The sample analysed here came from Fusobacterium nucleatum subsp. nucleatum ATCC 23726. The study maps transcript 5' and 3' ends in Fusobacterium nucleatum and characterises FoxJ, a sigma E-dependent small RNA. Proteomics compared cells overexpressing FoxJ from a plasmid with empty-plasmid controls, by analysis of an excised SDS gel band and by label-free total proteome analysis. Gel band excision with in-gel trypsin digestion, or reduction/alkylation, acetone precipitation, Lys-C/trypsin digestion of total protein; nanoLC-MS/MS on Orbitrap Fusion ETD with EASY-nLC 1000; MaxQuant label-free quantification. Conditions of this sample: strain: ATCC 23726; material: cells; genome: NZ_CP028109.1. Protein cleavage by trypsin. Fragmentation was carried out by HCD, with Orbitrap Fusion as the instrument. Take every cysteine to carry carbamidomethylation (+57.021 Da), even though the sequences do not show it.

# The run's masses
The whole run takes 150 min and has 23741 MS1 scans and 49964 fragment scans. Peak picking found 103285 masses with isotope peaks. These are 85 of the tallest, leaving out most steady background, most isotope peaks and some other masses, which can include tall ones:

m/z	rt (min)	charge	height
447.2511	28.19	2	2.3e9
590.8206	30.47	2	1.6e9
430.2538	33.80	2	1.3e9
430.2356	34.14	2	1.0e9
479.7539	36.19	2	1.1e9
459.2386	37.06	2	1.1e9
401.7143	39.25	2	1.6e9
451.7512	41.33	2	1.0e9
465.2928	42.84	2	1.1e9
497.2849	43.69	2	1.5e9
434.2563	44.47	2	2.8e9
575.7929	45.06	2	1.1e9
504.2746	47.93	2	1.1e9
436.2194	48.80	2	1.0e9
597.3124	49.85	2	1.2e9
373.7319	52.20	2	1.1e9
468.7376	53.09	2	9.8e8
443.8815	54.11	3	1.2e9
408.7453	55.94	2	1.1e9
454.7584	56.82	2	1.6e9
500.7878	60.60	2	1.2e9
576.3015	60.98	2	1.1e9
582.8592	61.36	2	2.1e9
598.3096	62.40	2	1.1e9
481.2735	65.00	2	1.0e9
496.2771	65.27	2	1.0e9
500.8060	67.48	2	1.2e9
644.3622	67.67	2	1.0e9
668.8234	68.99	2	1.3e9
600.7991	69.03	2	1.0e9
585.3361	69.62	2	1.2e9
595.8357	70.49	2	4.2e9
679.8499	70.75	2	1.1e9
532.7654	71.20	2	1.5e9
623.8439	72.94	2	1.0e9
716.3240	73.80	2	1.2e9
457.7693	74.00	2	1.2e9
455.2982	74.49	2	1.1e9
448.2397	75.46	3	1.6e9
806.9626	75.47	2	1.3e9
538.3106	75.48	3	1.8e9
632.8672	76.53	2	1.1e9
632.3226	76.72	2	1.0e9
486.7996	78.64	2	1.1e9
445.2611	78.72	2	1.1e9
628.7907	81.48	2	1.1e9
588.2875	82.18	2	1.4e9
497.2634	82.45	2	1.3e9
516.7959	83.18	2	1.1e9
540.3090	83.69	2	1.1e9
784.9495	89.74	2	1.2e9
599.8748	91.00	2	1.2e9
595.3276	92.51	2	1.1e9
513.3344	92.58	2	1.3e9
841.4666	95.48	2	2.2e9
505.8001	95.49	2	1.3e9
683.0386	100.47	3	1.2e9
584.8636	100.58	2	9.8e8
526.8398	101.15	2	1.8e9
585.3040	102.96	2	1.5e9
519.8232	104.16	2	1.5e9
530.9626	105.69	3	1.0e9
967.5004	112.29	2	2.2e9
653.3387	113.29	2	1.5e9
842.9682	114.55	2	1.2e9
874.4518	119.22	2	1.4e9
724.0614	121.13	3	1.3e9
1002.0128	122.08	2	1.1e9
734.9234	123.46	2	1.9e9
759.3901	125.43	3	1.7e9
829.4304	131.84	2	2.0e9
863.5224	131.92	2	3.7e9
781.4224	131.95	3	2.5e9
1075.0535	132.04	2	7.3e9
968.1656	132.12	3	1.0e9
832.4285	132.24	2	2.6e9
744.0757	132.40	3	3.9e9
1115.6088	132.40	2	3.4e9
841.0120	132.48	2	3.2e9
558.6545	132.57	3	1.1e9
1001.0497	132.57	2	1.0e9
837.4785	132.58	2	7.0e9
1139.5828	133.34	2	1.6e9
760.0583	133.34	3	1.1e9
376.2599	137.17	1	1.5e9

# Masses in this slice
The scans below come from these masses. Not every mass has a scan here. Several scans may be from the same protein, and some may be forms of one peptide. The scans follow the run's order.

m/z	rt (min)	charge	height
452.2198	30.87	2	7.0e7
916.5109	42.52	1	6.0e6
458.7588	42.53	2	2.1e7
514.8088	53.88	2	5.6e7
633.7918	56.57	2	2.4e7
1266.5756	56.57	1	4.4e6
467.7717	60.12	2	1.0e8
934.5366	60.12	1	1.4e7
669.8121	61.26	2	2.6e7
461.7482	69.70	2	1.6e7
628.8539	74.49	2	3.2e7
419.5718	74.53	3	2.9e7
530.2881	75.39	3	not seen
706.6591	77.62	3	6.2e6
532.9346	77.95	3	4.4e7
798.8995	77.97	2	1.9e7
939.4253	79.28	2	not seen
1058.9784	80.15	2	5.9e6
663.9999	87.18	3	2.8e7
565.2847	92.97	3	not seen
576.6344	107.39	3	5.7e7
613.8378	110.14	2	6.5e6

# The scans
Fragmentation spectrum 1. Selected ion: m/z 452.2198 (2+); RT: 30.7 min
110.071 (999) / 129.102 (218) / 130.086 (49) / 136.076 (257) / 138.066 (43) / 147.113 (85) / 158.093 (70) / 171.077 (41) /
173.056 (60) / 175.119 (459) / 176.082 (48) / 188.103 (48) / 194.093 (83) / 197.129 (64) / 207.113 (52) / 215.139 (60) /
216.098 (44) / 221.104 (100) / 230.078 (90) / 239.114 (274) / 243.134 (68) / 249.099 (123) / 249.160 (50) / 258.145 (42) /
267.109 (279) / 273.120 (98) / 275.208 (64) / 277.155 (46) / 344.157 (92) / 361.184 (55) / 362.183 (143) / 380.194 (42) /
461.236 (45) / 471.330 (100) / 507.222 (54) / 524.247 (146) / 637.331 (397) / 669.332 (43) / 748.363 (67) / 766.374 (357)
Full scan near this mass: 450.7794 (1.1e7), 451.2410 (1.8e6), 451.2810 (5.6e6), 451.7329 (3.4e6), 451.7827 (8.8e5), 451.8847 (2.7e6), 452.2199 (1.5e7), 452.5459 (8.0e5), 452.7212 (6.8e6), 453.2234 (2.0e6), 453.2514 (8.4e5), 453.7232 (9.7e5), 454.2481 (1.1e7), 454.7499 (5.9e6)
Assignments: 110.071: imm H, 136.076: imm Y, 158.093: y1-NH3, 175.119: y1, 215.139: internal-EL-CO, 239.114: a2, 243.134: internal-EL, 249.099: b2-H2O, 249.160: internal-LY-CO, 267.109: b2, 273.120: y2-NH3, 277.155: internal-LY, 344.157: y3-NH3, 361.184: y3, 362.183: b3-H2O, 380.194: b3, 507.222: y4-NH3, 524.247: y4, 637.331: y5, 748.363: y6-H2O, 766.374: y6
Rank 1: HELYADR - 99%
From: Metallo-beta-lactamase domain protein (HMPREF0397_1738, D5REV3)

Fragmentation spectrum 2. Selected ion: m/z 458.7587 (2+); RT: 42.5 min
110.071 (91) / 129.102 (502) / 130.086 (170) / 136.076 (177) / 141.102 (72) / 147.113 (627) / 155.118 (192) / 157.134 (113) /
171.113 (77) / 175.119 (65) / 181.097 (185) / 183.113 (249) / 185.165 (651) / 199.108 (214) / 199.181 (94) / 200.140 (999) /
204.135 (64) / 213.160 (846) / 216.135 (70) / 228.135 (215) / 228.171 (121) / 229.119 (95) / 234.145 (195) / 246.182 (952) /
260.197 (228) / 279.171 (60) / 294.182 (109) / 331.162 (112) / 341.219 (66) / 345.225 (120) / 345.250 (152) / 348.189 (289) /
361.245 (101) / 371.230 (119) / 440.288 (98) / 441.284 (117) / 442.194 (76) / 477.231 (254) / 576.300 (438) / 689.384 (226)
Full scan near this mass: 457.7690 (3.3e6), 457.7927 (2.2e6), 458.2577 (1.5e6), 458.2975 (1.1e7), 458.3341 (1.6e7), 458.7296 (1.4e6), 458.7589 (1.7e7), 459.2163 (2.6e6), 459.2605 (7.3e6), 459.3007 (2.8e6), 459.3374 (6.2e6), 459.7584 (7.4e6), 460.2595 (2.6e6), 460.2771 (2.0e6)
Assignments: 129.102: y1-H2O, 130.086: y1-NH3, 147.113: y1, 200.140: a2, 216.135: y2-H2O, 228.135: b2, 234.145: y2, 331.162: y3-NH3, 341.219: b3, 348.189: y3, 440.288: b4, 477.231: y4, 576.300: y5, 689.384: y6
Rank 1: NLIVENSK - 99%
From: DUF1904 domain-containing protein (HMPREF0397_0589, D5RBK4)

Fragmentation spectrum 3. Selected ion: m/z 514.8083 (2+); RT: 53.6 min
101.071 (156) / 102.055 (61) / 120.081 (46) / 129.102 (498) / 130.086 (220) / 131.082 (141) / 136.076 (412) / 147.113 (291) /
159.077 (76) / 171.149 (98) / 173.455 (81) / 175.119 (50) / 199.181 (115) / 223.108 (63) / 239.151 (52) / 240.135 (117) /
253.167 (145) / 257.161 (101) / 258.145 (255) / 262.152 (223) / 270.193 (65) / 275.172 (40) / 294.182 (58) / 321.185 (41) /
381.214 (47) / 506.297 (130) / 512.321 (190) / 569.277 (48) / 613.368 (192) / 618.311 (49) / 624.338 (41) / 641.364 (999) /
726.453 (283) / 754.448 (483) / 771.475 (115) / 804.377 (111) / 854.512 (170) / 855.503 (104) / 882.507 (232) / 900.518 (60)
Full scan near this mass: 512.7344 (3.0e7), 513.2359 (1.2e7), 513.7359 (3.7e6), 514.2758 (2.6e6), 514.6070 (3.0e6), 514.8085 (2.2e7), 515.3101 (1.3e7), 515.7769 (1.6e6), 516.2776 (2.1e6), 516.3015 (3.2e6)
Assignments: 101.071: imm Q, 102.055: imm E, 129.102: y1-H2O, 130.086: y1-NH3, 147.113: y1, 253.167: b2-NH3, 257.161: y2-H2O, 258.145: y2-NH3, 270.193: b2, 275.172: y2, 321.185: b5^2+, 506.297: precursor-NH3^2+, 512.321: b4, 613.368: a5, 624.338: b5-NH3, 641.364: b5, 726.453: a6, 754.448: b6, 854.512: a7, 882.507: b7
Rank 1: LRIEELQK - 99%
From: Metallo-beta-lactamase domain protein (HMPREF0397_1738, D5REV3)

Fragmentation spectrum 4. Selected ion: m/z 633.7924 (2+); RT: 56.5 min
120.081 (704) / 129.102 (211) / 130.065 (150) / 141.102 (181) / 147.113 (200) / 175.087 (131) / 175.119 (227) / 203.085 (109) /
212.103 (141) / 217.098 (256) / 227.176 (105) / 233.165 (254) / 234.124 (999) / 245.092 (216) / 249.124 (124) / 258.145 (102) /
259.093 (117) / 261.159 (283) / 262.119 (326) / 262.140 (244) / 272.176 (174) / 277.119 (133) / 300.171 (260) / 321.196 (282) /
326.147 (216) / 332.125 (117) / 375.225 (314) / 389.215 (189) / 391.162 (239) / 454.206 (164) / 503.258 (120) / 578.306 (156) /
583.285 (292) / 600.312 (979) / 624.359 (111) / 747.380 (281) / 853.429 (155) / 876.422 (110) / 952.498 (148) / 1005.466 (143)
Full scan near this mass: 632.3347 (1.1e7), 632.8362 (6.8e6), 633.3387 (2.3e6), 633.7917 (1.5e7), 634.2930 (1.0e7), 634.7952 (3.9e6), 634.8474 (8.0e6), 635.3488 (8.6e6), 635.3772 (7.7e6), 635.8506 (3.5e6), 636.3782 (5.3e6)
Assignments: 120.081: imm F, 129.102: y1-H2O, 147.113: y1, 212.103: internal-PN, 234.124: a2, 245.092: b2-NH3, 249.124: internal-FE-CO, 258.145: y2-NH3, 259.093: internal-EE, 262.119: b2, 277.119: internal-FE, 326.147: internal-PNN, 389.215: y3, 391.162: b3, 454.206: internal-PNNQ, 503.258: y4, 583.285: y5-NH3, 600.312: y5, 747.380: y6, 876.422: y7, 1005.466: y8
Rank 1: NFEEFPNNQK - 99%
From: Metallo-beta-lactamase domain protein (HMPREF0397_1738, D5REV3)

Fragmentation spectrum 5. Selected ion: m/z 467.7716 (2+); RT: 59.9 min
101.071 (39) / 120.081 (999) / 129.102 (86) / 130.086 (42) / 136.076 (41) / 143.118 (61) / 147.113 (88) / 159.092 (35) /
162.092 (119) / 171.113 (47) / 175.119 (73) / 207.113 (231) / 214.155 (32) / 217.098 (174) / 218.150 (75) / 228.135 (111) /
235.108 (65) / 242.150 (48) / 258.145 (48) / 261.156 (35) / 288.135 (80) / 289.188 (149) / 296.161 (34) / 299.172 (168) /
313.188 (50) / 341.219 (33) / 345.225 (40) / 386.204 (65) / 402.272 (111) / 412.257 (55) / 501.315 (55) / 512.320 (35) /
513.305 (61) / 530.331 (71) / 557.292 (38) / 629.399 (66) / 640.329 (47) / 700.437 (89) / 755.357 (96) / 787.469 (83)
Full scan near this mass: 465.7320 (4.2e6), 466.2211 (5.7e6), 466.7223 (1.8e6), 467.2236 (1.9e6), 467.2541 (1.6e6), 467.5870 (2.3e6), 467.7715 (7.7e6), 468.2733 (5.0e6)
Assignments: 101.071: imm Q, 120.081: imm F, 129.102: y1-H2O, 130.086: y1-NH3, 143.118: internal-AV-CO, 147.113: y1, 171.113: internal-AV, 207.113: a2, 214.155: internal-QI-CO, 217.098: b2-H2O, 218.150: y2, 228.135: internal-VQ, 235.108: b2, 242.150: internal-QI, 258.145: internal-SAV, 288.135: b3-H2O, 289.188: y3, 299.172: internal-AVQ, 313.188: internal-QIA, 341.219: internal-VQI, 386.204: internal-SAVQ, 402.272: y4, 412.257: internal-AVQI, 513.305: y5-NH3, 530.331: y5, 629.399: y6, 700.437: y7, 787.469: y8
Rank 1: FSAVQIAAK - 99%
From: Metallo-beta-lactamase domain protein (HMPREF0397_1738, D5REV3)

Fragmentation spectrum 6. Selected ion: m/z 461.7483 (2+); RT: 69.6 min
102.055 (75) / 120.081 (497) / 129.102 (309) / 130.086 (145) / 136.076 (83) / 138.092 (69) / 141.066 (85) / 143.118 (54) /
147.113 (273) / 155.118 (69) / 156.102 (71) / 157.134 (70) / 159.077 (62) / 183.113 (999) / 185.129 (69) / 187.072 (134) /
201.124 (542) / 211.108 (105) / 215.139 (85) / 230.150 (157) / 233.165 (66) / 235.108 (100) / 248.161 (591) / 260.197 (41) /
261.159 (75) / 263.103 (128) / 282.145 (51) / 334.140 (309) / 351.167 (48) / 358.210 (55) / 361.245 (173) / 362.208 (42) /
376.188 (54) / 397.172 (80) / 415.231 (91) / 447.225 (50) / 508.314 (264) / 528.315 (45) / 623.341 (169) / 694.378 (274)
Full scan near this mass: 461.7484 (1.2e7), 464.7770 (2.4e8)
Assignments: 102.055: a1, 120.081: imm F, 129.102: y1-H2O, 130.086: y1-NH3, 147.113: y1, 159.077: internal-AD-CO, 187.072: internal-AD, 201.124: a2, 211.108: b2-H2O, 215.139: internal-LT, 230.150: y2-H2O, 233.165: internal-FL-CO, 235.108: internal-DF-CO, 248.161: y2, 261.159: internal-FL, 263.103: internal-DF, 282.145: b3-H2O, 334.140: internal-ADF, 361.245: y3, 362.208: internal-FLT, 376.188: internal-DFL, 397.172: b4-H2O, 447.225: internal-ADFL, 508.314: y4, 623.341: y5, 694.378: y6
Rank 1: EVADFLTK - 99%
From: DUF1904 domain-containing protein (HMPREF0397_0589, D5RBK4)

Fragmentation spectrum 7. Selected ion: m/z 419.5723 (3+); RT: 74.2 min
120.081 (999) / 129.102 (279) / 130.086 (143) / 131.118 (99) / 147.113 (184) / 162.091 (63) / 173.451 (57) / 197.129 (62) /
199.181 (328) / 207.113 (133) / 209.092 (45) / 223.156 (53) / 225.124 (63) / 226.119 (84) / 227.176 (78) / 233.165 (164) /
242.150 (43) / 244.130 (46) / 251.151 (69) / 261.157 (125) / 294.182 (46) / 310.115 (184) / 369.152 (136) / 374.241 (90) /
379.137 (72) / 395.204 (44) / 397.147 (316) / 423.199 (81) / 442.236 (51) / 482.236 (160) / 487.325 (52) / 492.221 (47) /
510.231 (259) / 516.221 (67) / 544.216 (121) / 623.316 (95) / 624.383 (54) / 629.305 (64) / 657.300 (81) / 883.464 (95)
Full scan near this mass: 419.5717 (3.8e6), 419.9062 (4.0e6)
Assignments: 120.081: imm F, 129.102: y1-H2O, 130.086: y1-NH3, 147.113: y1, 199.181: a2, 223.156: internal-HI-CO, 227.176: b2, 244.130: y2-NH3, 251.151: internal-HI, 261.157: y2, 310.115: internal-GDH, 374.241: b3, 397.147: internal-SGDH, 423.199: internal-GDHI, 442.236: b8^2+, 487.325: y4, 624.383: y5, 883.464: b8
Rank 1: ILFSGDHILNK - 99%
From: Metallo-beta-lactamase domain protein (HMPREF0397_1738, D5REV3)

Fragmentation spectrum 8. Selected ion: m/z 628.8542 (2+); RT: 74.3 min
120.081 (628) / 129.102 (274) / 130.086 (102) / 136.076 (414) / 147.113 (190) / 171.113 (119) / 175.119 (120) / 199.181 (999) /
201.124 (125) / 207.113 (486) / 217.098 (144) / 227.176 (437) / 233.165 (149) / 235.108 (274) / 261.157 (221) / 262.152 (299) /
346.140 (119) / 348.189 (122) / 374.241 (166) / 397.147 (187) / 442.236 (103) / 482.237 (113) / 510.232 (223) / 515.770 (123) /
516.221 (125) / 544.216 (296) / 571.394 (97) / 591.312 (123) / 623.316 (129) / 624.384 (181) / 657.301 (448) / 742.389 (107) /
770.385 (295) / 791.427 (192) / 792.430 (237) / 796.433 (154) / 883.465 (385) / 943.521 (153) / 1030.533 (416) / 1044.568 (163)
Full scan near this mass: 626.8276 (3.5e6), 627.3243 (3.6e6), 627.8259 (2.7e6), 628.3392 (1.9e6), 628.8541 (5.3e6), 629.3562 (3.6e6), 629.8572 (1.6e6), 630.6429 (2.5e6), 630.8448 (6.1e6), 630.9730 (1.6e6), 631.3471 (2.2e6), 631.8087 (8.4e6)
Same neutral mass as scan 7, in a different charge state and at about the same time. Recurring here: scan 7's b2, b3, b8, b8^2+, y1, y2 and y5.
Assignments: 120.081: imm F, 129.102: y1-H2O, 130.086: y1-NH3, 147.113: y1, 199.181: a2, 207.113: internal-FS-CO, 217.098: internal-FS-H2O, 227.176: b2, 235.108: internal-FS, 261.157: y2, 374.241: b3, 397.147: internal-SGDH, 442.236: b8^2+, 515.770: y9^2+, 624.384: y5, 742.389: a7, 770.385: b7, 796.433: y7, 883.465: b8, 1030.533: y9
Rank 1: ILFSGDHILNK - 99%
From: Metallo-beta-lactamase domain protein (HMPREF0397_1738, D5REV3)

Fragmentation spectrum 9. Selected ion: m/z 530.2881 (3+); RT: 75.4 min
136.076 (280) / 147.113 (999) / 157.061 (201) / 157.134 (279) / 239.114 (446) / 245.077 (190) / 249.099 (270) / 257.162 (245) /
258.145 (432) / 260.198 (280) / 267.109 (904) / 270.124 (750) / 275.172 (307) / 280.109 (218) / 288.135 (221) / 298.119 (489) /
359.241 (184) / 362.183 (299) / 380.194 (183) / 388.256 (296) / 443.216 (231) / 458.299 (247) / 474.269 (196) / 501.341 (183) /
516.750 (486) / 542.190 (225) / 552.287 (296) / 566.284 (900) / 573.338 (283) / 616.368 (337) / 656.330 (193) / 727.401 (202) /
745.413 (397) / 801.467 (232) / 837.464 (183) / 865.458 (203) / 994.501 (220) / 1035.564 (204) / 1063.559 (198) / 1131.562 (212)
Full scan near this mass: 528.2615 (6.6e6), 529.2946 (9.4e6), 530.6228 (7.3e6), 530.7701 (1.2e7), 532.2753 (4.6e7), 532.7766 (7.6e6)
Assignments: 136.076: imm Y, 147.113: y1, 239.114: a2, 249.099: b2-H2O, 260.198: y2, 267.109: b2, 362.183: b3-H2O, 380.194: b3, 443.216: b7^2+, 458.299: y4, 516.750: b8^2+, 566.284: b9^2+, 656.330: b11-H2O^2+, 1131.562: b9
Rank 1: HELYADRFVPTLK - 99%
From: Metallo-beta-lactamase domain protein (HMPREF0397_1738, D5REV3)

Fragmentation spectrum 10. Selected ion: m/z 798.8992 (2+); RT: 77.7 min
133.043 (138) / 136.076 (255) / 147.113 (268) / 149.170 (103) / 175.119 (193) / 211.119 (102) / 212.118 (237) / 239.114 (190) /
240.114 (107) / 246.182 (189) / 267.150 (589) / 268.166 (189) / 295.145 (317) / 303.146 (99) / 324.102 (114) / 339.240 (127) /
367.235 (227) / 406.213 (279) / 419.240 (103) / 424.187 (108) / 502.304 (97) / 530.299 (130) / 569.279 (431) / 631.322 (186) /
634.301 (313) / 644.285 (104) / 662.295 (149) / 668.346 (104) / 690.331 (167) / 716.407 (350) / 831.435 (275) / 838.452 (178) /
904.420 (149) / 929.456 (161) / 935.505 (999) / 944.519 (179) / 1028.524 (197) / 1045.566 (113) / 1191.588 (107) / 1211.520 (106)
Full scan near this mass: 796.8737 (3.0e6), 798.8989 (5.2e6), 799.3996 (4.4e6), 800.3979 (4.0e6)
Assignments: 133.043: imm C(cam), 136.076: imm Y, 147.113: y1, 211.119: internal-TH-CO, 239.114: internal-TH, 246.182: y2, 267.150: a2, 268.166: internal-PGL, 295.145: b2, 324.102: internal-YC, 367.235: internal-PGLV, 406.213: y3, 424.187: b3, 530.299: internal-PGLVY, 569.279: y4, 634.301: a5, 644.285: b5-H2O, 662.295: b5, 668.346: y5, 690.331: internal-PGLVYC, 838.452: y7, 929.456: b8, 935.505: y8, 1028.524: b9, 1191.588: b10
Rank 1: FFETHPGLVYCVK - 99%
From: Metallo-beta-lactamase domain protein (HMPREF0397_1738, D5REV3)

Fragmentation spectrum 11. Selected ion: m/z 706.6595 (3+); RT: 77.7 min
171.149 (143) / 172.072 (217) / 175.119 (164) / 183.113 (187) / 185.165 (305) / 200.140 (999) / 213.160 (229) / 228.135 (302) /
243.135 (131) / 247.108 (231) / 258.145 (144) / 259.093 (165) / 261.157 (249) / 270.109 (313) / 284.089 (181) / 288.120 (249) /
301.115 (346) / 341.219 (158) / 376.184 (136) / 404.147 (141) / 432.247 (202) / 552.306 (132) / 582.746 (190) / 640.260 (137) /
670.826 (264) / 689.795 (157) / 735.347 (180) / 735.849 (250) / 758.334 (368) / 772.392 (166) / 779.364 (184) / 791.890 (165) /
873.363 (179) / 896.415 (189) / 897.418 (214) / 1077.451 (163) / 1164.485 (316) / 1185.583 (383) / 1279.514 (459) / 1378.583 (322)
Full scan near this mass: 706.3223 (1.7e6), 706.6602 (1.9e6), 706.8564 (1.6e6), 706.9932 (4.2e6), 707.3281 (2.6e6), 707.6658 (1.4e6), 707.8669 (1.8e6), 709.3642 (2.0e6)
Assignments: 172.072: b2, 258.145: y2-H2O, 284.089: b3-NH3, 301.115: b3, 341.219: internal-NIL, 582.746: y10^2+, 640.260: y11^2+, 689.795: y12^2+, 758.334: y6, 873.363: y7, 1077.451: y9, 1164.485: y10, 1279.514: y11, 1378.583: y12
Rank 1: NGENILVVDSGFDHEESEK - 90%
From: Metallo-beta-lactamase domain protein (HMPREF0397_1738, D5REV3)

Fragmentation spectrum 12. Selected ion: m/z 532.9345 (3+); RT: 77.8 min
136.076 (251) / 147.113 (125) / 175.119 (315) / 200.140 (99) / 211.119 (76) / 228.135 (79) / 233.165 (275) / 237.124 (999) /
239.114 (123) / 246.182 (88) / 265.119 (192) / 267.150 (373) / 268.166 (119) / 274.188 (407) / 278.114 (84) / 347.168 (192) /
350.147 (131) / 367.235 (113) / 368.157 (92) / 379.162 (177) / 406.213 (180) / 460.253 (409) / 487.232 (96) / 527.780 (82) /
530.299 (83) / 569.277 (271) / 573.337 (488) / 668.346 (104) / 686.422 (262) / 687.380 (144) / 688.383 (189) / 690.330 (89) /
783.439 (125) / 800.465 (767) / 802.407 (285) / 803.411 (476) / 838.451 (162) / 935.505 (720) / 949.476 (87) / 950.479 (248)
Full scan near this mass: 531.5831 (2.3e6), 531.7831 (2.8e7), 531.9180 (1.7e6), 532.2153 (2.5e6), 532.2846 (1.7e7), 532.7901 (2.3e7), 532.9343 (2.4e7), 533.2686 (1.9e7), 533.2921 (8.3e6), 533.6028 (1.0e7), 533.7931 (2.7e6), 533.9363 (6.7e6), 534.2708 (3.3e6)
The same neutral mass as scan 10, in a different charge state and at about the same time. The peaks in common include scan 10's y1, y2, y3, y4, y5, y7 and y8.
Assignments: 136.076: imm Y, 147.113: y1, 246.182: y2, 267.150: a2, 268.166: internal-PGL, 350.147: internal-ETH-H2O, 367.235: internal-PGLV, 368.157: internal-ETH, 406.213: y3, 530.299: internal-PGLVY, 569.277: y4, 668.346: y5, 690.330: internal-PGLVYC, 838.451: y7, 935.505: y8
Rank 1: FFETHPGLVYCVK - 99%
From: Metallo-beta-lactamase domain protein (HMPREF0397_1738, D5REV3)

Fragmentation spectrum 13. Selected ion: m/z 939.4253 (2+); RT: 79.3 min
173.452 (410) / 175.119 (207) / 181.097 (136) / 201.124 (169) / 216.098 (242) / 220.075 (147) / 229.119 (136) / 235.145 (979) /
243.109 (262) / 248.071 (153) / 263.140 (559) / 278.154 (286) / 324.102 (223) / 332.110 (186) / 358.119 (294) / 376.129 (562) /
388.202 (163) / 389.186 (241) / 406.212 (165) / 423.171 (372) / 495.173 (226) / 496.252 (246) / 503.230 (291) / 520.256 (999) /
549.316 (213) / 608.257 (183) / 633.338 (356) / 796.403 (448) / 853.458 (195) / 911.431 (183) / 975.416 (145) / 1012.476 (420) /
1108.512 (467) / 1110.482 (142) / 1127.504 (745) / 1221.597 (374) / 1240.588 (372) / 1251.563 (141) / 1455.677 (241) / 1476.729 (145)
Assignments: 201.124: internal-ID-CO, 216.098: internal-SQ, 220.075: internal-CS-CO, 229.119: internal-ID, 235.145: a2, 243.109: internal-NQ, 248.071: internal-CS, 263.140: b2, 278.154: y2, 324.102: internal-YC, 332.110: internal-DTD, 358.119: internal-CSQ-H2O, 376.129: internal-CSQ, 388.202: y3-H2O, 389.186: y3-NH3, 406.212: y3, 423.171: b3, 495.173: internal-DTDY, 503.230: y4-NH3, 520.256: y4, 633.338: y5, 796.403: y6, 911.431: y7, 1012.476: y8, 1110.482: y9-NH3, 1127.504: y9, 1240.588: y10, 1455.677: y12
Rank 1: VYCSQIDTDYINQMK - 99%
From: Metallo-beta-lactamase domain protein (HMPREF0397_1738, D5REV3)

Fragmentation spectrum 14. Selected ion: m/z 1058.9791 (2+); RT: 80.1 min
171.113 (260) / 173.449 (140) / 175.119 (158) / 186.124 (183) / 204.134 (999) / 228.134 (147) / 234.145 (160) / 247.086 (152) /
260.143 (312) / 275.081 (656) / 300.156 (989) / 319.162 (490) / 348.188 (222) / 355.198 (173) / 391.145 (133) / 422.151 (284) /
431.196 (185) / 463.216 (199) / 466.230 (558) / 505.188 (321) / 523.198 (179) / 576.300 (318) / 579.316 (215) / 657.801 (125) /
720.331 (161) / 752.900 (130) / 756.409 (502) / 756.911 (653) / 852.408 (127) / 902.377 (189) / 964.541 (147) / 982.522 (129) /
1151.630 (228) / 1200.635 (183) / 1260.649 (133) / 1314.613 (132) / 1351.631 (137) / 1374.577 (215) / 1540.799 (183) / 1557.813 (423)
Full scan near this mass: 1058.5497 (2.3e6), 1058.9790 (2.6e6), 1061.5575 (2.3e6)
Assignments: 186.124: y2-H2O, 204.134: y2, 247.086: a2, 275.081: b2, 319.162: y3, 422.151: b3, 466.230: y4, 505.188: b4-H2O, 523.198: b4, 579.316: y5, 902.377: b7, 1351.631: y11, 1374.577: b11
Rank 1: NCFTIEHQNTEYIFDGK with an M+1 precursor - 99%
From: DUF1904 domain-containing protein (HMPREF0397_0589, D5RBK4)

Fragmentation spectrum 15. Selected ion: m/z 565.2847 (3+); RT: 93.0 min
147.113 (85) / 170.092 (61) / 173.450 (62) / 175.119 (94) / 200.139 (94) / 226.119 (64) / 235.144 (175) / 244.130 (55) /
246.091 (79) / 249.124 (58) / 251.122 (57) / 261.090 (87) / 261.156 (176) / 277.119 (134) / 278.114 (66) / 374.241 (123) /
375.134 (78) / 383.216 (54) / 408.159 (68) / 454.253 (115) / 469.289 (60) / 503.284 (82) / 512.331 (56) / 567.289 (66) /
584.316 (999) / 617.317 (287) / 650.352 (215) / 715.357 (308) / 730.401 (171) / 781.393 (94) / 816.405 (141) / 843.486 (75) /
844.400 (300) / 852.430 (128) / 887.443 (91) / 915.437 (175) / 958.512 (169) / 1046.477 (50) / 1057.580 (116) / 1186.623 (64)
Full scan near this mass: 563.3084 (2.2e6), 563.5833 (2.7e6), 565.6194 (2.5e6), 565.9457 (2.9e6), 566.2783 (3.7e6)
Assignments: 175.119: y1, 235.144: a2, 375.134: internal-NME, 383.216: y3, 454.253: y4, 617.317: y5, 730.401: y6, 843.486: y7, 958.512: y8, 1057.580: y9, 1186.623: y10
Rank 1: VYNMEVDIIYAAHR - 99%
From: Metallo-beta-lactamase domain protein (HMPREF0397_1738, D5REV3)
Probably co-isolated: RIAAGDMEAMFELNK (3+, m/z 565.94): 147.113: y1, 261.156: y2, 374.241: y3, 469.289: b5, 503.284: y4, 584.316: b6, 650.352: y5, 715.357: b7, 781.393: y6, 844.400: b8, 852.430: y7, 915.437: b9, 1046.477: b10

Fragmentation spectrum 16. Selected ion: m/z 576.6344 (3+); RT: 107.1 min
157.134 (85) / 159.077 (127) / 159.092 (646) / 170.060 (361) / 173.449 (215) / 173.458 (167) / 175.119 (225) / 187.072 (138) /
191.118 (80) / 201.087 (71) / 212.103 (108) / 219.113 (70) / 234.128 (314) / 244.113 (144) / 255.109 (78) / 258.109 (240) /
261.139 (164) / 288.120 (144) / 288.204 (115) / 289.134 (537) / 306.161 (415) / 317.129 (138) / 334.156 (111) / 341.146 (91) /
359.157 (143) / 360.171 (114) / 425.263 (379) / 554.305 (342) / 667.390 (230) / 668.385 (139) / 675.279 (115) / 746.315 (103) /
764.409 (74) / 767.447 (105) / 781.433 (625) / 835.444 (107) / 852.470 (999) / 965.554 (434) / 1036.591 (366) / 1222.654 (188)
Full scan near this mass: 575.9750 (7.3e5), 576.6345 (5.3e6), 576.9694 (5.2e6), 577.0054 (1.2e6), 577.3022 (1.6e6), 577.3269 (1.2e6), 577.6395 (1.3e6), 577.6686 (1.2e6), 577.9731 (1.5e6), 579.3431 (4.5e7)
Assignments: 159.077: internal-TG, 159.092: imm W, 175.119: y1, 187.072: internal-GE, 191.118: internal-FA-CO, 201.087: internal-EA, 219.113: internal-FA, 258.109: internal-GEA, 288.120: internal-TGE, 288.204: y2, 306.161: a2, 334.156: b2, 359.157: internal-ATGE, 425.263: y3, 554.305: y4, 667.390: y5, 764.409: y6-NH3, 781.433: y6, 835.444: y7-NH3, 852.470: y7, 965.554: y8, 1036.591: y9, 1222.654: y11
Rank 1: WFATGEALANLEHLR - 99%
From: Metallo-beta-lactamase domain protein (HMPREF0397_1738, D5REV3)

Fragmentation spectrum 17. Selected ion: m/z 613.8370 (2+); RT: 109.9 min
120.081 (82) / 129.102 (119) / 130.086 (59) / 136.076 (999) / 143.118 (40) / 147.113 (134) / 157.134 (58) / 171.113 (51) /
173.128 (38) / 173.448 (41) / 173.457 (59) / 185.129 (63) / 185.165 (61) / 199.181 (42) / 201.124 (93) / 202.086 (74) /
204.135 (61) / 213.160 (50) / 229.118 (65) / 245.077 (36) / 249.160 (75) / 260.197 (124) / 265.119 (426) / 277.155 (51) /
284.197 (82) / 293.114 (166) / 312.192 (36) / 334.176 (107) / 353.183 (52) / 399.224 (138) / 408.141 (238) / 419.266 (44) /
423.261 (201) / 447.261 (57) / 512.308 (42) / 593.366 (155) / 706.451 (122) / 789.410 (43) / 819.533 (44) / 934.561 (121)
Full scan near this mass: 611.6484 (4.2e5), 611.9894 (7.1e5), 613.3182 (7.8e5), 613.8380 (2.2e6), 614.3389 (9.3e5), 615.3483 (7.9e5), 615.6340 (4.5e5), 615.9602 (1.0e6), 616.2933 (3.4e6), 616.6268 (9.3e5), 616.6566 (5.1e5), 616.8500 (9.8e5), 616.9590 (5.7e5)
Assignments: 129.102: y1-H2O, 130.086: y1-NH3, 136.076: imm Y, 143.118: internal-LG-CO, 147.113: y1, 171.113: internal-LG, 201.124: internal-DI-CO, 229.118: internal-DI, 245.077: internal-ED, 249.160: internal-IY-CO, 260.197: y2, 265.119: a2, 277.155: internal-IY, 284.197: internal-ILG, 293.114: b2, 334.176: internal-GIY, 399.224: internal-DILG, 408.141: b3, 423.261: y3, 447.261: internal-LGIY, 593.366: y5, 706.451: y6, 819.533: y7, 934.561: y8
Rank 1: YEDILGIYLK - 99%
From: Metallo-beta-lactamase domain protein (HMPREF0397_1738, D5REV3)

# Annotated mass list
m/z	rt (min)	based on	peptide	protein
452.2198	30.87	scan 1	HELYADR	Metallo-beta-lactamase domain protein (D5REV3)
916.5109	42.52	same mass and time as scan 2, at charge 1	NLIVENSK	DUF1904 domain-containing protein (D5RBK4)
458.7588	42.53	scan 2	NLIVENSK	DUF1904 domain-containing protein (D5RBK4)
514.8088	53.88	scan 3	LRIEELQK	Metallo-beta-lactamase domain protein (D5REV3)
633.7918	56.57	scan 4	NFEEFPNNQK	Metallo-beta-lactamase domain protein (D5REV3)
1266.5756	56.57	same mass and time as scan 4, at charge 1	NFEEFPNNQK	Metallo-beta-lactamase domain protein (D5REV3)
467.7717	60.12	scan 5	FSAVQIAAK	Metallo-beta-lactamase domain protein (D5REV3)
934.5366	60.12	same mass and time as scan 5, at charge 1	FSAVQIAAK	Metallo-beta-lactamase domain protein (D5REV3)
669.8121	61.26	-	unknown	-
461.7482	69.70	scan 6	EVADFLTK	DUF1904 domain-containing protein (D5RBK4)
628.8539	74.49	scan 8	ILFSGDHILNK	Metallo-beta-lactamase domain protein (D5REV3)
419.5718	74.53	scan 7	ILFSGDHILNK	Metallo-beta-lactamase domain protein (D5REV3)
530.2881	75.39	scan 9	HELYADRFVPTLK	Metallo-beta-lactamase domain protein (D5REV3)
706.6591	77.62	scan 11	NGENILVVDSGFDHEESEK	Metallo-beta-lactamase domain protein (D5REV3)
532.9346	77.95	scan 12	FFETHPGLVYCVK	Metallo-beta-lactamase domain protein (D5REV3)
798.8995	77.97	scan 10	FFETHPGLVYCVK	Metallo-beta-lactamase domain protein (D5REV3)
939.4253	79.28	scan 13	VYCSQIDTDYINQMK	Metallo-beta-lactamase domain protein (D5REV3)
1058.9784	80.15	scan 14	NCFTIEHQNTEYIFDGK with an M+1 precursor	DUF1904 domain-containing protein (D5RBK4)
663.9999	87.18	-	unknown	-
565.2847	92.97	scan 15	VYNMEVDIIYAAHR	Metallo-beta-lactamase domain protein (D5REV3)
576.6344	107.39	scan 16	WFATGEALANLEHLR	Metallo-beta-lactamase domain protein (D5REV3)
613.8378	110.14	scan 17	YEDILGIYLK	Metallo-beta-lactamase domain protein (D5REV3)

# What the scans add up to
- Scans 1, 3, 4, 5, 7, 8, 9, 10, 11, 12, 13, 15, 16 and 17: 12 peptides of Metallo-beta-lactamase domain protein (HMPREF0397_1738, D5REV3). These scans cover residues 31-49, 91-118, 128-140, 183-193, 205-214, 219-232, 240-247, 266-274 and 283-307 of its 326 residues.
- Scans 2, 6 and 14: 3 peptides of DUF1904 domain-containing protein (HMPREF0397_0589, D5RBK4). These scans cover residues 12-19, 34-50 and 72-79 of its 109 residues.